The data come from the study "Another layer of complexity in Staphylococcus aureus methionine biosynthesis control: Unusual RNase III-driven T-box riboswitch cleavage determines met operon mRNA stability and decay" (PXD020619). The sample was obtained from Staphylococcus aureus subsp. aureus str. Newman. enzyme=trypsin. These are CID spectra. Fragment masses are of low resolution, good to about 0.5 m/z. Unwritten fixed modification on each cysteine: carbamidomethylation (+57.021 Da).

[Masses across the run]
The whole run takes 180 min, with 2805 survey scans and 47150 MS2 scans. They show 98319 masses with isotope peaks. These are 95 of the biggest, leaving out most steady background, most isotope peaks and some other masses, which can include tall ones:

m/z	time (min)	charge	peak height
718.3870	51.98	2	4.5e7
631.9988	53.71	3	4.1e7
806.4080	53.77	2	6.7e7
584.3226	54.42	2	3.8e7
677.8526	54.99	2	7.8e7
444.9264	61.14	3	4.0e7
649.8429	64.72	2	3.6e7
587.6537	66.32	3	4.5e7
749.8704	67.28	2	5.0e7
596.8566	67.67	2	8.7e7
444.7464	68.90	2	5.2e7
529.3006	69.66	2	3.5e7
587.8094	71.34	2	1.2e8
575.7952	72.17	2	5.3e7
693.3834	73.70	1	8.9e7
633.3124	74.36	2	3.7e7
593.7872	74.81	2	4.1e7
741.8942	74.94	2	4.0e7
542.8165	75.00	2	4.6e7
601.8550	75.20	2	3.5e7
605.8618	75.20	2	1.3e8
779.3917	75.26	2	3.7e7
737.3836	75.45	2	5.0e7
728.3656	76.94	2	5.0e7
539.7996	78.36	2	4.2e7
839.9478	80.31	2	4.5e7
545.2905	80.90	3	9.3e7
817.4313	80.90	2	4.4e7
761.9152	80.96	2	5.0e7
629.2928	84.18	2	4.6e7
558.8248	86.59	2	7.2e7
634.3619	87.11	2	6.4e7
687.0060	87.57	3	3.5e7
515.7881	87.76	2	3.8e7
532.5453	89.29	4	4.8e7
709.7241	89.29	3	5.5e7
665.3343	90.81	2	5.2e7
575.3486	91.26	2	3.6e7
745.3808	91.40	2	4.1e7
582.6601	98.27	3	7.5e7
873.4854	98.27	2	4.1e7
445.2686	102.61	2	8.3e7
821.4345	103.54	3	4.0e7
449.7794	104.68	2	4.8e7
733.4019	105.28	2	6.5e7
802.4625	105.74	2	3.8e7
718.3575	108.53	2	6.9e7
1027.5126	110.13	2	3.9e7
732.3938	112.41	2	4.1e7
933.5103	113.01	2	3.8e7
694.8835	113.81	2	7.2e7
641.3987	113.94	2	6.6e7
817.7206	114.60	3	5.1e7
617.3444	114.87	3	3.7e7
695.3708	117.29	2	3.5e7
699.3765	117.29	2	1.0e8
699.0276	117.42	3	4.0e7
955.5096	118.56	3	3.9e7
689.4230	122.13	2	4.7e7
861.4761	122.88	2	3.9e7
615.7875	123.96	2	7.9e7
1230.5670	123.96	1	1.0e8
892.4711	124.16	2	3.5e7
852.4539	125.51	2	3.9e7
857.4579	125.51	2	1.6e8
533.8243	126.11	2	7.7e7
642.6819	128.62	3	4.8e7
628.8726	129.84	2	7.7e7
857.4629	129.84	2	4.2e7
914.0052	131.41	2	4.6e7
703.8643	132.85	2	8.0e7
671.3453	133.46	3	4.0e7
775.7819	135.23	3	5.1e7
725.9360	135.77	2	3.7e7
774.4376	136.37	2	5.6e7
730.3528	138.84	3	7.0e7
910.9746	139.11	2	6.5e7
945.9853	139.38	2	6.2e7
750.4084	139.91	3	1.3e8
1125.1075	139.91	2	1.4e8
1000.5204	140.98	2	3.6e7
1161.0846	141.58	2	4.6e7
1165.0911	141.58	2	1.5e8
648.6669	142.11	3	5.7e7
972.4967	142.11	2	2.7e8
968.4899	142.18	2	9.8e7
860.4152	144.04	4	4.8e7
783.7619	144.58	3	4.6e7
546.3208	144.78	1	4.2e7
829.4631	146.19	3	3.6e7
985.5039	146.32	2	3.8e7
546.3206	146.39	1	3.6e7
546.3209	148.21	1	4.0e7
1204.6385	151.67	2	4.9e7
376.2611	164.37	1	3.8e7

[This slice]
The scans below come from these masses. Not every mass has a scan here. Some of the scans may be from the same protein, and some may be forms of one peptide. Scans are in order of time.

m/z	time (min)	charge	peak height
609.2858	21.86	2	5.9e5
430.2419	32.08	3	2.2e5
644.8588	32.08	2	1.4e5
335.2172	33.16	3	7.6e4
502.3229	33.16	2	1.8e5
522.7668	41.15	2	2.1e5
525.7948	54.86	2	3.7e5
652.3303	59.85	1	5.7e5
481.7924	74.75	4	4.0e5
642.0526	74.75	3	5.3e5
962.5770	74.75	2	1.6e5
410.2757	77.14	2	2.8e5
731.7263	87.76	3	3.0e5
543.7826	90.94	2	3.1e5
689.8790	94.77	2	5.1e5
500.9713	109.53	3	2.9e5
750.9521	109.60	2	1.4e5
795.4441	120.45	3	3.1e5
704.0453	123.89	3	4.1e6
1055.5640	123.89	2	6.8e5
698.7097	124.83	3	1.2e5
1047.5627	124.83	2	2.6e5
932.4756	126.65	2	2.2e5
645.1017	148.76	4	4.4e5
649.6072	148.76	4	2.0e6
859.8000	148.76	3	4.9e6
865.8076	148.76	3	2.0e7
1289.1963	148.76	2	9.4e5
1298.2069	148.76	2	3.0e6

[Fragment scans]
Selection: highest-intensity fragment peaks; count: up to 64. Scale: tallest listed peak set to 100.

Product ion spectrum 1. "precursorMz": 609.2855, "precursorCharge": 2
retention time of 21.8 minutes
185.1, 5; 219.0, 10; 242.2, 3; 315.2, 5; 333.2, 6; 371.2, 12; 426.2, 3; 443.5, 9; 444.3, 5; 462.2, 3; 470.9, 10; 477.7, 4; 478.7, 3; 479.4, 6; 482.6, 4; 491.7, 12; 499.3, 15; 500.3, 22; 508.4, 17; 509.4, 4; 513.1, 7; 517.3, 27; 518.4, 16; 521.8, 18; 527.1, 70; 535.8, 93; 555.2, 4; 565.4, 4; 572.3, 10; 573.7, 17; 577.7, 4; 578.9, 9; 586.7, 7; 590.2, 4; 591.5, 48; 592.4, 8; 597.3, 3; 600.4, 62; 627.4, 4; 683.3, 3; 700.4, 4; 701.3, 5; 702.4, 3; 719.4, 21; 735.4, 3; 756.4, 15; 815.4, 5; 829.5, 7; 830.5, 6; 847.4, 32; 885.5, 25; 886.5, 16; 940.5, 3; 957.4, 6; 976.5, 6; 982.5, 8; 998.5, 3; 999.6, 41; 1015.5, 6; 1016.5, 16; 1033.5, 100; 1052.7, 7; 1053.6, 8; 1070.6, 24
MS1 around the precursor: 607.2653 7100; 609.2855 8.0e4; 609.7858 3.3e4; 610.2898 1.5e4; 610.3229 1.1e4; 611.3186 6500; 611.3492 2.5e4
Explained peaks: y(2) at 219.0 | y(3) at 333.2 | y(4) at 462.2 | y(5) at 591.5 | y(6) at 719.4 | y(7) at 847.4 | y(8) at 976.5 | y(9) at 1033.5 | y(9)(2+) at 517.3 | b(2) at 185.1 | b(3) at 242.2 | b(4) at 371.2 | b(5) at 499.3 | b(6) at 627.4 | b(7) at 756.4 | b(8) at 885.5 | b(8)(2+) at 443.5 | b(9) at 999.6 | b(9)(2+) at 500.3 | b(10) at 1070.6 | b(10)(2+) at 535.8 | y(3)-H2O at 315.2 | y(6)-H2O at 701.3 | y(7)-H2O at 829.5 | y(9)-H2O at 1015.5 | y(9)-NH3 at 1016.5 | y(9)-H2O(2+) at 508.4 | b(9)-NH3 at 982.5 | b(10)-H2O at 1052.7 | b(10)-NH3 at 1053.6 | prec-H2O(2+) at 600.4 | y(5)+i at 592.4 | b(8)+i at 886.5
Possible peptides: {"AIGEQKEENAE": 0.99}

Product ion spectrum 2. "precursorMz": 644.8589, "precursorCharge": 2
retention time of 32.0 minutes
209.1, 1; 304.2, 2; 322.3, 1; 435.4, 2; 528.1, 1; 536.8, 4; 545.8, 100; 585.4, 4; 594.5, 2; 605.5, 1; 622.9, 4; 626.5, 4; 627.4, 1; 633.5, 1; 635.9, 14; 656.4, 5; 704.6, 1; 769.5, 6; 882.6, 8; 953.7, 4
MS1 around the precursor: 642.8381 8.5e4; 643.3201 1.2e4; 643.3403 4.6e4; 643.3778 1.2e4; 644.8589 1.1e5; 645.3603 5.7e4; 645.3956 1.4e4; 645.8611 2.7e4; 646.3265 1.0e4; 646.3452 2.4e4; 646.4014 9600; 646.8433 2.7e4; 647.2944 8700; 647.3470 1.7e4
Explained peaks: y(7) at 585.4 | y(8) at 656.4 | y(9) at 769.5 | y(10) at 882.6 | y(11) at 953.7 | y(12)(2+) at 545.8 | b(6) at 633.5 | b(7) at 704.6 | y(12)-H2O(2+) at 536.8 | prec-H2O(2+) at 635.9
Possible peptides: {"TPHALIAGATGSGK(+8)": 0.99}

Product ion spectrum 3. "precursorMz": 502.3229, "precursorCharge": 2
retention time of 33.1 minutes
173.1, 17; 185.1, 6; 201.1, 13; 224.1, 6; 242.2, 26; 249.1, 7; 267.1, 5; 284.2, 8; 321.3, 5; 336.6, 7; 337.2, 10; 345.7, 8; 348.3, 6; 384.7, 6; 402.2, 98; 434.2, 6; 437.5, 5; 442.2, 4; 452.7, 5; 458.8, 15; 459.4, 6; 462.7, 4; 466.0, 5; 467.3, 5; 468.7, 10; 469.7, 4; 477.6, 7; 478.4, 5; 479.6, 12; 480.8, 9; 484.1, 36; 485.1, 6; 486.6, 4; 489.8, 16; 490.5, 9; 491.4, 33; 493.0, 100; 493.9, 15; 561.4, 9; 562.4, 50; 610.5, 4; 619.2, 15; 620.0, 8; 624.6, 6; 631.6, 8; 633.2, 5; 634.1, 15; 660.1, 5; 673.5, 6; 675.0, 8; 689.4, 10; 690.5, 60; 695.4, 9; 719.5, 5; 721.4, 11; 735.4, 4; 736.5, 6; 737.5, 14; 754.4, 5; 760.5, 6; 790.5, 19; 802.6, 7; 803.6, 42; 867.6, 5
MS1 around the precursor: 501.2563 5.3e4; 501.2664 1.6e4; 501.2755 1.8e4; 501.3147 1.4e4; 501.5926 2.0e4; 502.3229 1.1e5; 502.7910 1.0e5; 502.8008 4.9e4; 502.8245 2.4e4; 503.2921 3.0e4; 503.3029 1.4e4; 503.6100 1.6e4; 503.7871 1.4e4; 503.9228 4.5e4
Explained peaks: y(1) at 185.1 | y(2) at 321.3 | y(4) at 491.4 | y(5) at 562.4 | y(6) at 690.5 | y(6)(2+) at 345.7 | y(7) at 803.6 | y(7)(2+) at 402.2 | y(8)(2+) at 458.8 | b(2) at 201.1 | b(4) at 442.2 | y(6)-NH3 at 673.5 | b(8)-NH3 at 802.6 | a(2) at 173.1 | prec-H2O(2+) at 493.0
Possible peptides: {"SIIQAGIK(+8)R(+10)": 0.99}

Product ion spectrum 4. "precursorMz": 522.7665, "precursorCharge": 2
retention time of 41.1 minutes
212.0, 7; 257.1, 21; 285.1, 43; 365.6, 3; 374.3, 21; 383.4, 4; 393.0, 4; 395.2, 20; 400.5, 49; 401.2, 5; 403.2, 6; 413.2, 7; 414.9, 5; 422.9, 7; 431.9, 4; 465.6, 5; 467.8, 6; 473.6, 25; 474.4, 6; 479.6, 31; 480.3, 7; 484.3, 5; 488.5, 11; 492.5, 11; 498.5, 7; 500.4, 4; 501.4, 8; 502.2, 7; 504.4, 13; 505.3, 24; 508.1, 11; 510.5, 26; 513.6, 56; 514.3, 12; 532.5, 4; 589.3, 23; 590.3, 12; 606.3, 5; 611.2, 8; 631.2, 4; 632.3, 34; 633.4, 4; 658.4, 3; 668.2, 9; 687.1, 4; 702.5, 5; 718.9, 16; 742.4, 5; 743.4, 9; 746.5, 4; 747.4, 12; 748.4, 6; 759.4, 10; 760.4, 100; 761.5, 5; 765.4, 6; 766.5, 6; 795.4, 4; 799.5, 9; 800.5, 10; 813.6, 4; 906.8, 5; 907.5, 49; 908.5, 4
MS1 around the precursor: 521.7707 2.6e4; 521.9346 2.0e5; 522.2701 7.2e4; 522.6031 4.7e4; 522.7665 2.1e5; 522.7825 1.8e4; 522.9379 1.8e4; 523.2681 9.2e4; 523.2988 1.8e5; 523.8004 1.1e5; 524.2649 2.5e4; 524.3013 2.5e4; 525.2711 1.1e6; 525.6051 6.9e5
Explained peaks: y(5) at 632.3 | y(6) at 760.4 | y(7) at 907.5 | b(2) at 285.1 | b(3) at 413.2 | b(6) at 746.5 | y(6)-NH3 at 743.4 | b(3)-H2O at 395.2 | a(2) at 257.1 | prec-H2O(2+) at 513.6 | y(5)+i at 633.4 | y(6)+i at 761.5 | y(7)+i at 908.5
Possible peptides: {"HFQIGYNR(+10)": 0.98}

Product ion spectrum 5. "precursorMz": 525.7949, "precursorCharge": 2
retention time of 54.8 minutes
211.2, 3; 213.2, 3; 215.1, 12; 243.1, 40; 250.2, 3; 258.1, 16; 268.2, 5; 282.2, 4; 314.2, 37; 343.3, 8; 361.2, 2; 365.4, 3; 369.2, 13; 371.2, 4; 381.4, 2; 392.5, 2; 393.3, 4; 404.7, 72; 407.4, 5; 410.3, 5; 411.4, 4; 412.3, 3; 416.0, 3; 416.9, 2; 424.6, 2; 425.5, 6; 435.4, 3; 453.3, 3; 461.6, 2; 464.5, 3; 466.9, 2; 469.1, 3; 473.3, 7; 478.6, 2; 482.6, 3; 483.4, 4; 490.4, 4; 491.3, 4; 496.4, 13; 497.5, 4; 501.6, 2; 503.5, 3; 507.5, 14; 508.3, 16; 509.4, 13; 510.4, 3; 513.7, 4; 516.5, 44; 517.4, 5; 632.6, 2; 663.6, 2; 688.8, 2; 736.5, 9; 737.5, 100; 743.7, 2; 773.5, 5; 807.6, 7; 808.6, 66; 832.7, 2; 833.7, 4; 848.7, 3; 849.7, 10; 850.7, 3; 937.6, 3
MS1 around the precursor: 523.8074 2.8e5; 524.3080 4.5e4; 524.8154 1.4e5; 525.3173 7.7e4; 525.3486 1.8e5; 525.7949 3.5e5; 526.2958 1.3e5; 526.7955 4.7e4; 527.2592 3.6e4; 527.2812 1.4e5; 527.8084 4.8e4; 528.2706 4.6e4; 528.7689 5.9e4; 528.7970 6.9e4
Explained peaks: y(7) at 737.5 | y(7)(2+) at 369.2 | y(8) at 808.6 | y(8)(2+) at 404.7 | y(9) at 937.6 | b(2) at 243.1 | b(3) at 314.2 | b(4)-H2O at 393.3 | a(2) at 215.1 | a(5) at 496.4 | prec-H2O(2+) at 516.5
Possible peptides: {"IEAPIPGTSR(+10)": 0.55}

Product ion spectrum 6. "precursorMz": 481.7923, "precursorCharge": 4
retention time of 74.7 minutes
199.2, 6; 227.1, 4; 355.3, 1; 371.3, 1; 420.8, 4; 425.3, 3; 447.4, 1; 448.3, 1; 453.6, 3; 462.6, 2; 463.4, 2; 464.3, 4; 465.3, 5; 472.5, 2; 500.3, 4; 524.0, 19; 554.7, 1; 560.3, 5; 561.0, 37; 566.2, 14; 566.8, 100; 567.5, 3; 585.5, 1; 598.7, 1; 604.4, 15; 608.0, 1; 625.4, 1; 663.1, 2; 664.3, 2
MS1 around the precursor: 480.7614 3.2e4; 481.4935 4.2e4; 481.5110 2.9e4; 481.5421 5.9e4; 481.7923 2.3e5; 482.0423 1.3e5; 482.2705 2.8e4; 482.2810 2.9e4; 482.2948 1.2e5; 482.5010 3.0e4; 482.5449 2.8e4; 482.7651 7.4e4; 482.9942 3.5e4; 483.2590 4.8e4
Explained peaks: y(14)(3+) at 524.0 | y(15)(3+) at 566.8 | y(16)(3+) at 604.4 | b(2) at 227.1 | y(15)-H2O(3+) at 561.0 | a(2) at 199.2
Possible peptides: {"IIQALK(+8)DQADK(+8)VTLVSR(+10)": 0.99}

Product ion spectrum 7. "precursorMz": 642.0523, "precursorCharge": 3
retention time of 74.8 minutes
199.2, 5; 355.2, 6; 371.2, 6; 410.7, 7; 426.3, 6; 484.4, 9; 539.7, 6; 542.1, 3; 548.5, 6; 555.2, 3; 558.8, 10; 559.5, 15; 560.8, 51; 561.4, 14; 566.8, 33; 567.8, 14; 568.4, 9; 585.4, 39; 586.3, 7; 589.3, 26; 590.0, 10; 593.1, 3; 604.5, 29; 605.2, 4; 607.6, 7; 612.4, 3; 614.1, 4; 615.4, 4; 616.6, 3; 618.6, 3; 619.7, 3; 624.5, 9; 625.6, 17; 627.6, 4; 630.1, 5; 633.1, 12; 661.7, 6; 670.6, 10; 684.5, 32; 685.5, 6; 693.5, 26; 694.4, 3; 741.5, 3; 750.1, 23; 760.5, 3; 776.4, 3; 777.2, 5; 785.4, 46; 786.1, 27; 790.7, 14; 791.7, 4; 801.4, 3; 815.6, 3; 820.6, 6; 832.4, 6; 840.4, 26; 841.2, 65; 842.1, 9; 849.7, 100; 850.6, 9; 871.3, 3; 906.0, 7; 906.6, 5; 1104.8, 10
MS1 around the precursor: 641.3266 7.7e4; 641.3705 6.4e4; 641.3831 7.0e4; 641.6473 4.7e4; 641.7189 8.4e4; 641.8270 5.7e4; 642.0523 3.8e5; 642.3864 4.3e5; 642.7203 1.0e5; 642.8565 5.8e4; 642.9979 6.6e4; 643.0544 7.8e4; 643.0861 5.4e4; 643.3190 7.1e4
Explained peaks: y(3) at 371.2 | y(4) at 484.4 | y(5) at 585.4 | y(6) at 684.5 | y(7) at 820.6 | y(11)(2+) at 625.6 | y(12)(2+) at 693.5 | y(13)(2+) at 750.1 | y(14)(2+) at 785.4 | y(15)(2+) at 849.7 | y(15)(3+) at 566.8 | y(16)(3+) at 604.5 | b(4) at 426.3 | b(7) at 790.7 | b(10) at 1104.8 | b(12)(2+) at 670.6 | y(5)+i at 586.3 | y(6)+i at 685.5 | b(7)+i at 791.7
Possible peptides: {"IIQALK(+8)DQADK(+8)VTLVSR(+10)": 0.99}

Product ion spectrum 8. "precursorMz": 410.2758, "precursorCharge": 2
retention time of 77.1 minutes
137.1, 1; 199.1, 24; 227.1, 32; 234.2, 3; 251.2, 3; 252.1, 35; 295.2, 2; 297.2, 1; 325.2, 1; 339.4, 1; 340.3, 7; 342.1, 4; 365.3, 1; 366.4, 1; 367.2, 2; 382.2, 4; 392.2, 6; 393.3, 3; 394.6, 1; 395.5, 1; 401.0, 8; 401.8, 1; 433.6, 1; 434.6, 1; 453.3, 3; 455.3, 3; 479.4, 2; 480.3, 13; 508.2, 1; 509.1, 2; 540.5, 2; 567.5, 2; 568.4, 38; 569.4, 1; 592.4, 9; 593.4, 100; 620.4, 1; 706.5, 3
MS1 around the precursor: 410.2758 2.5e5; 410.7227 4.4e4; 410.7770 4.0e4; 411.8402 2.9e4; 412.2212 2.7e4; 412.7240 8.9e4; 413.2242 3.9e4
Explained peaks: y(2) at 252.1 | y(3) at 367.2 | y(4) at 480.3 | y(5) at 593.4 | y(6) at 706.5 | b(2) at 227.1 | b(3) at 340.3 | b(4) at 453.3 | b(5) at 568.4 | y(2)-H2O at 234.2 | a(2) at 199.1 | b(5)+i at 569.4
Possible peptides: {"LLLIDPK(+8)": 0.99}

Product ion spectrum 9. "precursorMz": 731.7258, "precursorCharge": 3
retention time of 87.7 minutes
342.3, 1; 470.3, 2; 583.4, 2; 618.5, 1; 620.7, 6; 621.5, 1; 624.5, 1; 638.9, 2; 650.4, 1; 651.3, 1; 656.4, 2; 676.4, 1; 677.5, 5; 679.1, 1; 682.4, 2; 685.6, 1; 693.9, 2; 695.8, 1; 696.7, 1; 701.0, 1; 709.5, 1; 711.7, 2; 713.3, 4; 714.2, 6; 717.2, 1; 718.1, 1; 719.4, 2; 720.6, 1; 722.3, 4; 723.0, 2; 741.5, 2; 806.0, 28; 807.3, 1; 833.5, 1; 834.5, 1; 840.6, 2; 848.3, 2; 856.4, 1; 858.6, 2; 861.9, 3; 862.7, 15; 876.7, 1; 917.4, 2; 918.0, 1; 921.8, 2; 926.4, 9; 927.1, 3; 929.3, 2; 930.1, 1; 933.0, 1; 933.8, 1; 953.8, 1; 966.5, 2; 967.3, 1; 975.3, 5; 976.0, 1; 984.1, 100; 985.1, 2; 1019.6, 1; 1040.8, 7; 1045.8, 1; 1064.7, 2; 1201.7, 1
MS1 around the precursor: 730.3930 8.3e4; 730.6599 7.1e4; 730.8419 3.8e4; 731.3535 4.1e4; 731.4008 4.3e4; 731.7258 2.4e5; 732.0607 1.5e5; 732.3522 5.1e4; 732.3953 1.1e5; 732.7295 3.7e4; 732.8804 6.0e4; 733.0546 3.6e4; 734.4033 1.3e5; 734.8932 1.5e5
Explained peaks: y(12)(2+) at 620.7 | y(13)(2+) at 677.5 | y(14)(2+) at 741.5 | y(15)(2+) at 806.0 | y(16)(2+) at 862.7 | y(17)(2+) at 926.4 | y(18)(2+) at 984.1 | y(18)(3+) at 656.4 | y(19)(2+) at 1040.8 | b(7) at 840.6 | y(17)-H2O(2+) at 917.4
Possible peptides: {"IIDQLEQLGYVSSANGSK(+8)PR(+10)": 0.99}

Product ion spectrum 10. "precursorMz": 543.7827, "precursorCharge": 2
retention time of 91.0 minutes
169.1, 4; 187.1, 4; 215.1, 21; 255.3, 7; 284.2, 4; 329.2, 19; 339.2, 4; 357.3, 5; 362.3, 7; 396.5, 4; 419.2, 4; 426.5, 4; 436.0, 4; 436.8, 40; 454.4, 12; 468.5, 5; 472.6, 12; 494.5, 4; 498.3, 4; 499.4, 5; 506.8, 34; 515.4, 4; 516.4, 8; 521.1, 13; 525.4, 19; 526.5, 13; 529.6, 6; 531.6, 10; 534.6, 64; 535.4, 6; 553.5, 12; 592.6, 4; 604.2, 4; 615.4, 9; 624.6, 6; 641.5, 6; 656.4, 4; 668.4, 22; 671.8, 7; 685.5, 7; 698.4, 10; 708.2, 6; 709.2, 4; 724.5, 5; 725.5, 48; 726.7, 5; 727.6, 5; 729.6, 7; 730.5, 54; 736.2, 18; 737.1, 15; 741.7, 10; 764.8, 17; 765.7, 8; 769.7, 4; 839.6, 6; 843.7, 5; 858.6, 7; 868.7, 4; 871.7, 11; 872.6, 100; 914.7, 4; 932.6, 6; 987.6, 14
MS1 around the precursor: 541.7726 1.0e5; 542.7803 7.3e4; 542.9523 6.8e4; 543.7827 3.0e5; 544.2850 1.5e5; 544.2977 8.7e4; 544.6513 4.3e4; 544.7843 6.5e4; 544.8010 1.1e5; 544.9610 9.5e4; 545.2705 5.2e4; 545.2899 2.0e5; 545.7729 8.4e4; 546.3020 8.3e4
Explained peaks: y(3) at 339.2 | y(4) at 454.4 | y(5) at 553.5 | y(6) at 668.4 | y(7) at 725.5 | y(8) at 872.6 | y(8)(2+) at 436.8 | y(9) at 987.6 | b(2) at 215.1 | b(3) at 362.3 | b(4) at 419.2 | b(9) at 932.6 | b(6)-H2O at 615.4 | b(7)-H2O at 730.5 | a(2) at 187.1 | prec-H2O(2+) at 534.6 | y(7)+i at 726.7
Possible peptides: {"VDFGDVDALK(+8)": 0.99}

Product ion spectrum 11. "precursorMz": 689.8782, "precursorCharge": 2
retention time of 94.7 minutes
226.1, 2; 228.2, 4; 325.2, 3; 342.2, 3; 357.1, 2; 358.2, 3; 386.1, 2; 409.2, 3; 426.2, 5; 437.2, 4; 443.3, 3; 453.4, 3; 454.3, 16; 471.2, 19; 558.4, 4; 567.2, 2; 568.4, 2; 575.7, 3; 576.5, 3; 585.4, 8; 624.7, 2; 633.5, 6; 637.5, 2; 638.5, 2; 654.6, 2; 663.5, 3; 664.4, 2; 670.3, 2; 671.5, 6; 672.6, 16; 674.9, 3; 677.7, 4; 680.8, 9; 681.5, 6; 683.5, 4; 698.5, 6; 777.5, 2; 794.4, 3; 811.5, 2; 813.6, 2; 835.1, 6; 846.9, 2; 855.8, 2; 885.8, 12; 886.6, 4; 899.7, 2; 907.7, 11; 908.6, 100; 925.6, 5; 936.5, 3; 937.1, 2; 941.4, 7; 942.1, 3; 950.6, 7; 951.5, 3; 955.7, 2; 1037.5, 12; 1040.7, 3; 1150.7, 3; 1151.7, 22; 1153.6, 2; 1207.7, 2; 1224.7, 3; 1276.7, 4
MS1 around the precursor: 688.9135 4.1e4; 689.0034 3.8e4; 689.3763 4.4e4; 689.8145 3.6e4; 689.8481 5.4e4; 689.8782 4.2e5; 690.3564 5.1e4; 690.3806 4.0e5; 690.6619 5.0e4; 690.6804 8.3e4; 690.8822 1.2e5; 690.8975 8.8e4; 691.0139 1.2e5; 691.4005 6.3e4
Explained peaks: y(2) at 226.1 | y(5) at 585.4 | y(6) at 698.5 | y(8) at 908.6 | y(9) at 1037.5 | y(10) at 1151.7 | y(10)(2+) at 576.5 | y(11)(2+) at 633.5 | b(2) at 228.2 | b(3) at 342.2 | b(4) at 471.2 | b(8) at 925.6 | b(9) at 1040.7 | b(10) at 1153.6 | b(11) at 1224.7 | b(3)-NH3 at 325.2 | b(4)-H2O at 453.4 | b(6)-H2O at 663.5 | b(7)-NH3 at 777.5 | b(8)-H2O at 907.7 | b(11)-NH3 at 1207.7 | a(4) at 443.3 | y(4) or b(4)-NH3 at 454.3 | prec-H2O(2+) at 680.8
Possible peptides: {"INNEPLLMDIAK(+8)": 0.99}

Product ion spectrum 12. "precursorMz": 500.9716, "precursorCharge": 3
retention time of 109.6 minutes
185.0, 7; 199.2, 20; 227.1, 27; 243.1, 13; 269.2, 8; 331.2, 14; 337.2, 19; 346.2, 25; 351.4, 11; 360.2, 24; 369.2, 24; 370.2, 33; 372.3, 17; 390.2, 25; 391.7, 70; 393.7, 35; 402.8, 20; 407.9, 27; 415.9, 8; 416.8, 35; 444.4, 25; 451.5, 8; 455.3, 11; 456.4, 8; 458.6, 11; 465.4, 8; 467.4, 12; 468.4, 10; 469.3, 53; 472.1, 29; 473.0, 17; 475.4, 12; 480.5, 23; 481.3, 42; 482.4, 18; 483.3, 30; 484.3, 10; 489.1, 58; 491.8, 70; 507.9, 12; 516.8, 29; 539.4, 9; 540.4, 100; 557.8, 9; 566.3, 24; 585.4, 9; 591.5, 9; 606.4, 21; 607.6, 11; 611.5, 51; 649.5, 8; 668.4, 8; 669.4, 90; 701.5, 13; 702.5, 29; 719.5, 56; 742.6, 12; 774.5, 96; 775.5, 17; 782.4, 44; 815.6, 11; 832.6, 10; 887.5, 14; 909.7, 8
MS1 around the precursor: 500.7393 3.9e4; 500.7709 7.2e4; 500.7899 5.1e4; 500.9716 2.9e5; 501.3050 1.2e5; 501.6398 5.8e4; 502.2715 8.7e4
Explained peaks: y(2) at 269.2 | y(3) at 370.2 | y(4) at 469.3 | y(5) at 540.4 | y(6) at 669.4 | y(7) at 782.4 | y(7)(2+) at 391.7 | b(5) at 606.4 | b(6) at 719.5 | b(7) at 832.6 | b(7)(2+) at 416.8 | b(8)(2+) at 481.3 | b(9)(2+) at 516.8 | b(10)(2+) at 566.3 | b(6)-H2O at 701.5 | b(6)-H2O(2+) at 351.4 | b(7)-H2O(2+) at 407.9 | b(9)-H2O(2+) at 507.9 | a(4) at 465.4 | b(6)(2+) or b(3)-H2O at 360.2 | b(5)+i at 607.6
Possible peptides: {"QLK(+8)DIILEAVTNK(+8)": 0.99}

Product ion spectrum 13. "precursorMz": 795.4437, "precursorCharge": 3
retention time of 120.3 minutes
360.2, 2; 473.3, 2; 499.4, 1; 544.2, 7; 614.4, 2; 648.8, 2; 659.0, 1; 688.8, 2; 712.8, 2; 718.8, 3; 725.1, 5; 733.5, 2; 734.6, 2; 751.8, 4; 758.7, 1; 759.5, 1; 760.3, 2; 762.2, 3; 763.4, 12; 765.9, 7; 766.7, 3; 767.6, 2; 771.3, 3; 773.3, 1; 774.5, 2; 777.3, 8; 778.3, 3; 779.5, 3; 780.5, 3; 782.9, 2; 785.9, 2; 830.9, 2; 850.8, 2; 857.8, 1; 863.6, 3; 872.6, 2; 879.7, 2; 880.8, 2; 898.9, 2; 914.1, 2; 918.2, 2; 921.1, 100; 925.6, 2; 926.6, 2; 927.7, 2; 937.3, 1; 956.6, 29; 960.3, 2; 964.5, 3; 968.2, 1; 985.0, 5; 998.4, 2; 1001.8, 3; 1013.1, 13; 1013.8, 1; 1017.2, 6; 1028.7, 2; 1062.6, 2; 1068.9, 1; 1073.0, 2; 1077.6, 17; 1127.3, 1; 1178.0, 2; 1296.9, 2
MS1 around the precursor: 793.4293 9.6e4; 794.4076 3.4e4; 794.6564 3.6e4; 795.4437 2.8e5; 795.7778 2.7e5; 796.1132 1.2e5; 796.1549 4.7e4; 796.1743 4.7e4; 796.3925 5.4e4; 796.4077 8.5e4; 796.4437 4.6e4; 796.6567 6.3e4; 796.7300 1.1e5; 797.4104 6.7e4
Explained peaks: y(10) at 1062.6 | y(17)(2+) at 921.1 | y(18)(2+) at 956.6 | y(19)(2+) at 1013.1 | y(20)(2+) at 1077.6 | b(5) at 544.2 | y(16)-H2O(2+) at 863.6
Possible peptides: {"MVELAPYNGLPHLVAPVITDVK(+8)": 0.99}

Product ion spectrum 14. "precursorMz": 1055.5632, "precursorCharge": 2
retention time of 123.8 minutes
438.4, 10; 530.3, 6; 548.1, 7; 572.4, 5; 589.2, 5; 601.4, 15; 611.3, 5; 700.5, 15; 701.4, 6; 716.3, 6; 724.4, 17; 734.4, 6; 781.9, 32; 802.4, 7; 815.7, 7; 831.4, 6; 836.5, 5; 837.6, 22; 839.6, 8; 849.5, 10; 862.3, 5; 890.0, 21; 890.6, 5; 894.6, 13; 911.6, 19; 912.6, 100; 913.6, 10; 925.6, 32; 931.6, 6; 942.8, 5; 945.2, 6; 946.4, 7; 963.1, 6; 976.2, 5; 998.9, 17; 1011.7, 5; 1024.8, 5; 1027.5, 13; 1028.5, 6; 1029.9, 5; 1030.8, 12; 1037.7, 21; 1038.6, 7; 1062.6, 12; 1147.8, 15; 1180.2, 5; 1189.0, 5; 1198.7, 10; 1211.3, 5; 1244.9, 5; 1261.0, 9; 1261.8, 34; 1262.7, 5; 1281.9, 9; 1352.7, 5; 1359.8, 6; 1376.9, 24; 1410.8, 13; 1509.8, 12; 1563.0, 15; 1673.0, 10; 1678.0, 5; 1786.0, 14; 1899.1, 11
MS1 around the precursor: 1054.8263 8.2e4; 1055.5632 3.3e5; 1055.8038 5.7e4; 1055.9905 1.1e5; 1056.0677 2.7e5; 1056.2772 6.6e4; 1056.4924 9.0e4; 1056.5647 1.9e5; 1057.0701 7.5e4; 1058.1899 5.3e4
Explained peaks: y(4) at 438.4 | y(5) at 601.4 | y(6) at 700.5 | y(7) at 815.7 | y(8) at 912.6 | y(10) at 1147.8 | y(11) at 1261.8 | y(12) at 1376.9 | y(13) at 1563.0 | y(13)(2+) at 781.9 | y(14) at 1678.0 | y(14)(2+) at 839.6 | y(15)(2+) at 890.0 | y(16)(2+) at 925.6 | b(6) at 734.4 | b(7) at 849.5 | b(9) at 1062.6 | b(10) at 1198.7 | b(12) at 1410.8 | b(13) at 1509.8 | b(14) at 1673.0 | b(15) at 1786.0 | b(16) at 1899.1 | y(8)-H2O at 894.6 | y(9)-H2O at 1030.8 | y(11)-NH3 at 1244.9 | y(12)-NH3 at 1359.8 | b(5)-H2O at 530.3 | b(7)-H2O at 831.4 | b(8)-NH3 at 946.4 | y(6)+i at 701.4 | y(8)+i at 913.6 | y(11)+i at 1262.7
Possible peptides: {"LFATDWDNVK(+8)PDVYILGK(+8)": 0.99}

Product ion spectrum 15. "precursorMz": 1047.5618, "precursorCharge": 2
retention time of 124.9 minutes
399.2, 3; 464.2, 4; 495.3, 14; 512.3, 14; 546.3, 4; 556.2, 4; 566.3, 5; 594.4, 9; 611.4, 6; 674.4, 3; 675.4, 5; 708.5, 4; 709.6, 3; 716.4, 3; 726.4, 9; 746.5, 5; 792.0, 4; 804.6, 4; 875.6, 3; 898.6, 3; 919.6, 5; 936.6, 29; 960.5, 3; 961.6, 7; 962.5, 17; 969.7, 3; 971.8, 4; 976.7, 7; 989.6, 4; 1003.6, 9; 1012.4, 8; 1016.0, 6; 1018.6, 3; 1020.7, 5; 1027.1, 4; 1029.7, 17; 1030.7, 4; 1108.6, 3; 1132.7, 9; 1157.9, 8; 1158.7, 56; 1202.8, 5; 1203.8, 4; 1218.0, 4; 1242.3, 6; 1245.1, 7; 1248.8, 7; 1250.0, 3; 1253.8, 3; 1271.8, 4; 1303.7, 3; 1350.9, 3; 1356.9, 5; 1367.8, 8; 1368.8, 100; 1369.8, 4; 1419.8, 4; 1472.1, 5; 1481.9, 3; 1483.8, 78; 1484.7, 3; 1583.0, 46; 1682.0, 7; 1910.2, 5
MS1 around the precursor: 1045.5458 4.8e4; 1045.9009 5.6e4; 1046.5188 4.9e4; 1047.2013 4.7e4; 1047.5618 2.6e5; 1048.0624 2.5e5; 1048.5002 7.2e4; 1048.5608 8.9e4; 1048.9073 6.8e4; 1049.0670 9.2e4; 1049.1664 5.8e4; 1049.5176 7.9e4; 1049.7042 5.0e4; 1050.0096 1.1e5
Explained peaks: y(3) at 399.2 | y(4) at 546.3 | y(5) at 675.4 | y(6) at 746.5 | y(7) at 875.6 | y(8) at 962.5 | y(10) at 1158.7 | y(11) at 1271.8 | y(12) at 1368.8 | y(13) at 1483.8 | y(14) at 1583.0 | y(14)(2+) at 792.0 | y(15) at 1682.0 | y(16)(2+) at 898.6 | b(5) at 512.3 | b(6) at 611.4 | b(7) at 726.4 | b(9) at 936.6 | b(11) at 1132.7 | b(14) at 1419.8 | b(18) at 1910.2 | y(11)-H2O at 1253.8 | y(12)-H2O at 1350.9 | b(5)-NH3 at 495.3 | b(6)-NH3 at 594.4 | b(7)-H2O at 708.5 | b(9)-NH3 at 919.6 | b(12)-NH3 at 1202.8 | b(12)-NH3+i at 1203.8 | y(12)+i at 1369.8 | y(13)+i at 1484.7
Possible peptides: {"GLQNVVDPLPVSEAEFLTR(+10)": 0.99}

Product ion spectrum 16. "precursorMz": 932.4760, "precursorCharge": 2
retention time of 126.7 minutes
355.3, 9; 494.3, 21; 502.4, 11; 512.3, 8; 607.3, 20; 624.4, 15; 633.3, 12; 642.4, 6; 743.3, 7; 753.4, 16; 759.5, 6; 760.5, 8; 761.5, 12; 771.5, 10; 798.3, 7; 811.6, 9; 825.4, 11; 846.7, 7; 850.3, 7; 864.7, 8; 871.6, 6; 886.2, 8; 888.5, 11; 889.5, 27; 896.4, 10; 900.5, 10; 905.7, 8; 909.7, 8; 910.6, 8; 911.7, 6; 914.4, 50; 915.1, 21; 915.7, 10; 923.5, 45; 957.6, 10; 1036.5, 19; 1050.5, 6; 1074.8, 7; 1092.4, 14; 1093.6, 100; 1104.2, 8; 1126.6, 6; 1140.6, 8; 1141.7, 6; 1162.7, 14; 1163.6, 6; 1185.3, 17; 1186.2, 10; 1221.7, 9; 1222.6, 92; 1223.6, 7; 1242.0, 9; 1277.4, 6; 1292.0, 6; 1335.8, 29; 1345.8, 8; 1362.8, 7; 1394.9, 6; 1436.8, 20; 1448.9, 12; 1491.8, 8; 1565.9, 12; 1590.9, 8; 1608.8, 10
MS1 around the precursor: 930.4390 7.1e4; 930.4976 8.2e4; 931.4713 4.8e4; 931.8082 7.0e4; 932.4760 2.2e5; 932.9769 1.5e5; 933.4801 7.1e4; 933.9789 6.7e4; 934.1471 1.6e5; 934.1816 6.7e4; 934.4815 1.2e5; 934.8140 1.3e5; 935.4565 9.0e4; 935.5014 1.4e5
Explained peaks: y(3) at 355.3 | y(4) at 502.4 | y(5) at 633.3 | y(6) at 761.5 | y(7) at 889.5 | y(8) at 1036.5 | y(9) at 1093.6 | y(10) at 1222.6 | y(11) at 1335.8 | y(12) at 1436.8 | y(13) at 1565.9 | b(6) at 642.4 | b(7) at 771.5 | b(12) at 1362.8 | b(14) at 1608.8 | y(7)-H2O at 871.6 | b(5)-NH3 at 512.3 | b(6)-H2O at 624.4 | b(7)-H2O at 753.4 | b(9)-H2O at 957.6 | b(12)-NH3 at 1345.8 | b(13)-H2O at 1491.8 | b(14)-H2O at 1590.9 | prec-H2O(2+) at 923.5 | y(10)+i at 1223.6
Possible peptides: {"QGIETIEGFQQMFVTK(+8)": 0.99}

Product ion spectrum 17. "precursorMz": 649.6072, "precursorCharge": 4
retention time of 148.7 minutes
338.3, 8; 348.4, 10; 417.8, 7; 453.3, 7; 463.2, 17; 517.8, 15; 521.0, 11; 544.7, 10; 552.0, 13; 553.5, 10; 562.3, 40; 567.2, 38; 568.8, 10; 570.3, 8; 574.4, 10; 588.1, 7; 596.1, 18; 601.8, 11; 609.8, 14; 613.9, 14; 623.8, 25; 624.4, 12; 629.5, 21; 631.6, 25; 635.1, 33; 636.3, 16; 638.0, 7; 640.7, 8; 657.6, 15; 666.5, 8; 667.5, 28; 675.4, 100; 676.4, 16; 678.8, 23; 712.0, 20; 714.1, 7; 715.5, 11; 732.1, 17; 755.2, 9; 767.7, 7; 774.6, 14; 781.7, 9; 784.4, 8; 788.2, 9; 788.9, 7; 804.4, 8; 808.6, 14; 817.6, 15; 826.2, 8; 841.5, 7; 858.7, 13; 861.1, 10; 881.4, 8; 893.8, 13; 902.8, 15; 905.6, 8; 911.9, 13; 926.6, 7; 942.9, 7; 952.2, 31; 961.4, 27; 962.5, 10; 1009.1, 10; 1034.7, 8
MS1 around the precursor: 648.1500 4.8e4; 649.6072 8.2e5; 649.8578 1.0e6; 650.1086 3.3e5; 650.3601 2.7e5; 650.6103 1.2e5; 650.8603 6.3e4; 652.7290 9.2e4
Explained peaks: y(2) at 348.4 | y(3) at 463.2 | y(4) at 562.3 | y(5) at 675.4 | y(5)(2+) at 338.3 | y(6) at 774.6 | y(13)(2+) at 732.1 | y(14)(2+) at 781.7 | y(16)(2+) at 881.4 | b(7)(2+) at 417.8 | b(8) at 905.6 | b(8)(2+) at 453.3 | b(9) at 1034.7 | b(9)(2+) at 517.8 | b(10)(2+) at 567.2 | b(11)(2+) at 623.8 | b(12)(2+) at 667.5 | b(16)(2+) at 861.1 | b(17)(2+) at 911.9 | b(18)(2+) at 961.4 | y(12)-H2O(2+) at 666.5 | b(5)-H2O at 574.4 | b(18)-H2O(2+) at 952.2 | b(15)(2+) or b(7)-NH3 at 817.6 | y(5)+i at 676.4
Possible peptides: {"K(+8)QLVDEIAEVLSNSVSTVIVDYR(+10)": 0.99}

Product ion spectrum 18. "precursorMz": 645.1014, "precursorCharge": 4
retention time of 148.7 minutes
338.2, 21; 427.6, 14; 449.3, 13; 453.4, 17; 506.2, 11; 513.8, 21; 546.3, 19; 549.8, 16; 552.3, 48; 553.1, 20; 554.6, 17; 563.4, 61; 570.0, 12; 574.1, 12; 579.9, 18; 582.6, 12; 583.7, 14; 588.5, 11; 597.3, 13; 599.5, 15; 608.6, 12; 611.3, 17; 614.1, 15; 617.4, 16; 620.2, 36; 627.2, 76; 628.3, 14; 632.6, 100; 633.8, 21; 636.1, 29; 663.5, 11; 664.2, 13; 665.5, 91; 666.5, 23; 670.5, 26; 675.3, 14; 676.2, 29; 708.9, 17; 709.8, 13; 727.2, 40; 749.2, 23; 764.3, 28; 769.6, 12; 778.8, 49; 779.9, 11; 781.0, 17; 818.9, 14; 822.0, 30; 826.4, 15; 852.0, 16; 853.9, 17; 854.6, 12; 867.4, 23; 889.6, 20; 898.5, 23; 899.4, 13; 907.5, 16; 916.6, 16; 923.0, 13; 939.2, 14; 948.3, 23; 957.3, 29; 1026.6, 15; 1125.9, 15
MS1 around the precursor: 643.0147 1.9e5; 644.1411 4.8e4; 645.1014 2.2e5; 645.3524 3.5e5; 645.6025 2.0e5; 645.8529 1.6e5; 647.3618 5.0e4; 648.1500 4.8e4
Explained peaks: y(2) at 338.2 | y(3) at 453.4 | y(4) at 552.3 | y(5) at 665.5 | y(10)(2+) at 570.0 | y(11)(2+) at 627.2 | y(12)(2+) at 670.5 | y(13)(2+) at 727.2 | b(7) at 826.4 | b(8)(2+) at 449.3 | b(9) at 1026.6 | b(9)(2+) at 513.8 | b(10)(2+) at 563.4 | b(11)(2+) at 620.2 | b(12)(2+) at 663.5 | b(17)(2+) at 907.5 | b(18)(2+) at 957.3 | y(6) or b(14)(2+) at 764.3 | y(4)+i at 553.1 | y(5)+i at 666.5
Possible peptides: {"KQLVDEIAEVLSNSVSTVIVDYR": 0.99}

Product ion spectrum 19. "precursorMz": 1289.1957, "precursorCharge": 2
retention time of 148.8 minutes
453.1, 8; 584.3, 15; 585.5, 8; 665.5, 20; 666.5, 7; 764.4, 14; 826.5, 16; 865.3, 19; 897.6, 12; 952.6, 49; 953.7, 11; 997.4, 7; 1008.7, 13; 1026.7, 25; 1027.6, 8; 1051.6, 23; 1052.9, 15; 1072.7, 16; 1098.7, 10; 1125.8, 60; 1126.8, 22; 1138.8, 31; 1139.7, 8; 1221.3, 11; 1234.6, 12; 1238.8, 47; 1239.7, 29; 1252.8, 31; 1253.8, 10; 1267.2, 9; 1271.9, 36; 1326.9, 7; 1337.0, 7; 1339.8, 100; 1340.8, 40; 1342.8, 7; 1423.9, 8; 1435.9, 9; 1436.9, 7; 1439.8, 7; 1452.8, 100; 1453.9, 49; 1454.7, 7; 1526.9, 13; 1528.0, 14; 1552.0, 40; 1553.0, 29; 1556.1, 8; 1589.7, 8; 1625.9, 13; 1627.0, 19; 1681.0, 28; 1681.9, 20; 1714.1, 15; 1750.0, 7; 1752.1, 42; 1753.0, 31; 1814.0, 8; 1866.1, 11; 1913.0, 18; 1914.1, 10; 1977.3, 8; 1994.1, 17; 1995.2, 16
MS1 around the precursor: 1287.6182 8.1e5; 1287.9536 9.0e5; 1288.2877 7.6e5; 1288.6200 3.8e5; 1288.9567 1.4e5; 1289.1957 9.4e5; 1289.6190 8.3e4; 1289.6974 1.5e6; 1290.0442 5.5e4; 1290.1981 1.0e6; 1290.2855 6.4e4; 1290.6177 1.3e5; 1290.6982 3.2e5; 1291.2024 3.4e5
The same neutral mass as scan 18, at another charge and at about the same time. Shared peaks include that scan's b(7), b(9) and y(5).
Explained peaks: y(5) at 665.5 | y(6) at 764.4 | y(8) at 952.6 | y(9) at 1051.6 | y(10) at 1138.8 | y(11) at 1252.8 | y(12) at 1339.8 | y(13) at 1452.8 | y(14) at 1552.0 | y(15) at 1681.0 | y(16) at 1752.1 | y(18) at 1994.1 | b(5) at 584.3 | b(7) at 826.5 | b(8) at 897.6 | b(9) at 1026.7 | b(10) at 1125.8 | b(11) at 1238.8 | b(13) at 1439.8 | b(14) at 1526.9 | b(15) at 1625.9 | b(17) at 1814.0 | b(18) at 1913.0 | y(13)-NH3 at 1435.9 | b(9)-H2O at 1008.7 | y(5)+i at 666.5 | y(8)+i at 953.7 | b(9)+i at 1027.6 | b(10)+i at 1126.8 | y(10)+i at 1139.7 | b(11)+i at 1239.7 | y(11)+i at 1253.8 | y(12)+i at 1340.8 | y(13)-NH3+i at 1436.9 | y(13)+i at 1453.9 | b(14)+i at 1528.0 | y(14)+i at 1553.0 | y(15)+i at 1681.9 | y(16)+i at 1753.0 | b(18)+i at 1914.1 | y(18)+i at 1995.2
Possible peptides: {"KQLVDEIAEVLSNSVSTVIVDYR": 0.99}

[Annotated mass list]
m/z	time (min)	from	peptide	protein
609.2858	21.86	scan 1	AIGEQKEENAE	rplJ
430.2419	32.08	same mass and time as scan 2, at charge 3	TPHALIAGATGSGK(+8)	FtsK/SpoIIIE (DNA translocase stage III) family protein (A0A0H3K908)
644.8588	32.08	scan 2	TPHALIAGATGSGK(+8)	FtsK/SpoIIIE (DNA translocase stage III) family protein (A0A0H3K908)
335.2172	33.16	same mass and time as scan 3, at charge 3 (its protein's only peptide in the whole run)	SIIQAGIK(+8)R(+10)	comEB (rests on one peptide)
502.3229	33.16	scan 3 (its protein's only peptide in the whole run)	SIIQAGIK(+8)R(+10)	comEB (rests on one peptide)
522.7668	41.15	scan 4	HFQIGYNR(+10)	FtsK/SpoIIIE (DNA translocase stage III) family protein (A0A0H3K908)
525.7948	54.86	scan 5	IEAPIPGTSR(+10) (uncertain)	FtsK/SpoIIIE (DNA translocase stage III) family protein (A0A0H3K908), if the peptide is right
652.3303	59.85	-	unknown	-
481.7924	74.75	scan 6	IIQALK(+8)DQADK(+8)VTLVSR(+10)	rocD2
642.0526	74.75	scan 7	IIQALK(+8)DQADK(+8)VTLVSR(+10)	rocD2
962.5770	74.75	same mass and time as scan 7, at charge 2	IIQALK(+8)DQADK(+8)VTLVSR(+10)	rocD2
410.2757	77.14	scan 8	LLLIDPK(+8)	FtsK/SpoIIIE (DNA translocase stage III) family protein (A0A0H3K908)
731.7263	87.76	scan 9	IIDQLEQLGYVSSANGSK(+8)PR(+10)	FtsK/SpoIIIE (DNA translocase stage III) family protein (A0A0H3K908)
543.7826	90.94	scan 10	VDFGDVDALK(+8)	rocD2
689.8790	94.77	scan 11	INNEPLLMDIAK(+8)	FtsK/SpoIIIE (DNA translocase stage III) family protein (A0A0H3K908)
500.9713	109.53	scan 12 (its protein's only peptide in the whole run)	QLK(+8)DIILEAVTNK(+8)	ansA (rests on one peptide)
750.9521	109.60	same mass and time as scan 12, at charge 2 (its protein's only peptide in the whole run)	QLK(+8)DIILEAVTNK(+8)	ansA (rests on one peptide)
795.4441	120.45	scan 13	MVELAPYNGLPHLVAPVITDVK(+8)	FtsK/SpoIIIE (DNA translocase stage III) family protein (A0A0H3K908)
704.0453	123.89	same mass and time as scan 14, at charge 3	LFATDWDNVK(+8)PDVYILGK(+8)	rocD2
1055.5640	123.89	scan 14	LFATDWDNVK(+8)PDVYILGK(+8)	rocD2
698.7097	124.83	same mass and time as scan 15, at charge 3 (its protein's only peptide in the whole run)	GLQNVVDPLPVSEAEFLTR(+10)	essB (rests on one peptide)
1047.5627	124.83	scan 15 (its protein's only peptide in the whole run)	GLQNVVDPLPVSEAEFLTR(+10)	essB (rests on one peptide)
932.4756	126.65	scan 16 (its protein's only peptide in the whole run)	QGIETIEGFQQMFVTK(+8)	isdI (rests on one peptide)
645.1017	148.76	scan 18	KQLVDEIAEVLSNSVSTVIVDYR	rplJ
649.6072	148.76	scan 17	K(+8)QLVDEIAEVLSNSVSTVIVDYR(+10)	rplJ
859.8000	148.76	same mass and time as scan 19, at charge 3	KQLVDEIAEVLSNSVSTVIVDYR	rplJ
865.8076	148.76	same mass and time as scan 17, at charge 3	K(+8)QLVDEIAEVLSNSVSTVIVDYR(+10)	rplJ
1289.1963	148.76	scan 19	KQLVDEIAEVLSNSVSTVIVDYR	rplJ
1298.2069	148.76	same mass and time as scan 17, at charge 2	K(+8)QLVDEIAEVLSNSVSTVIVDYR(+10)	rplJ

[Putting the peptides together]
- Scans 1, 17, 18 and 19: 2 peptides of Large ribosomal subunit protein uL10 (rplJ, A6QEJ1). These scans cover residues 9-31 and 156-166 of its 166 residues.
- Scans 2, 4, 8, 9, 11 and 13: 6 peptides of FtsK/SpoIIIE (DNA translocase stage III) family protein (NWMN_1634, A0A0H3K908). These scans cover residues 946-971, 993-1021, 1232-1239 and 1243-1262 of its 1274 residues. Scan 5 may belong here too.
- Scans 6, 7, 10 and 14: 3 peptides of Ornithine aminotransferase 2 (rocD2, P60297). These scans cover residues 61-77, 171-180 and 238-255 of its 396 residues.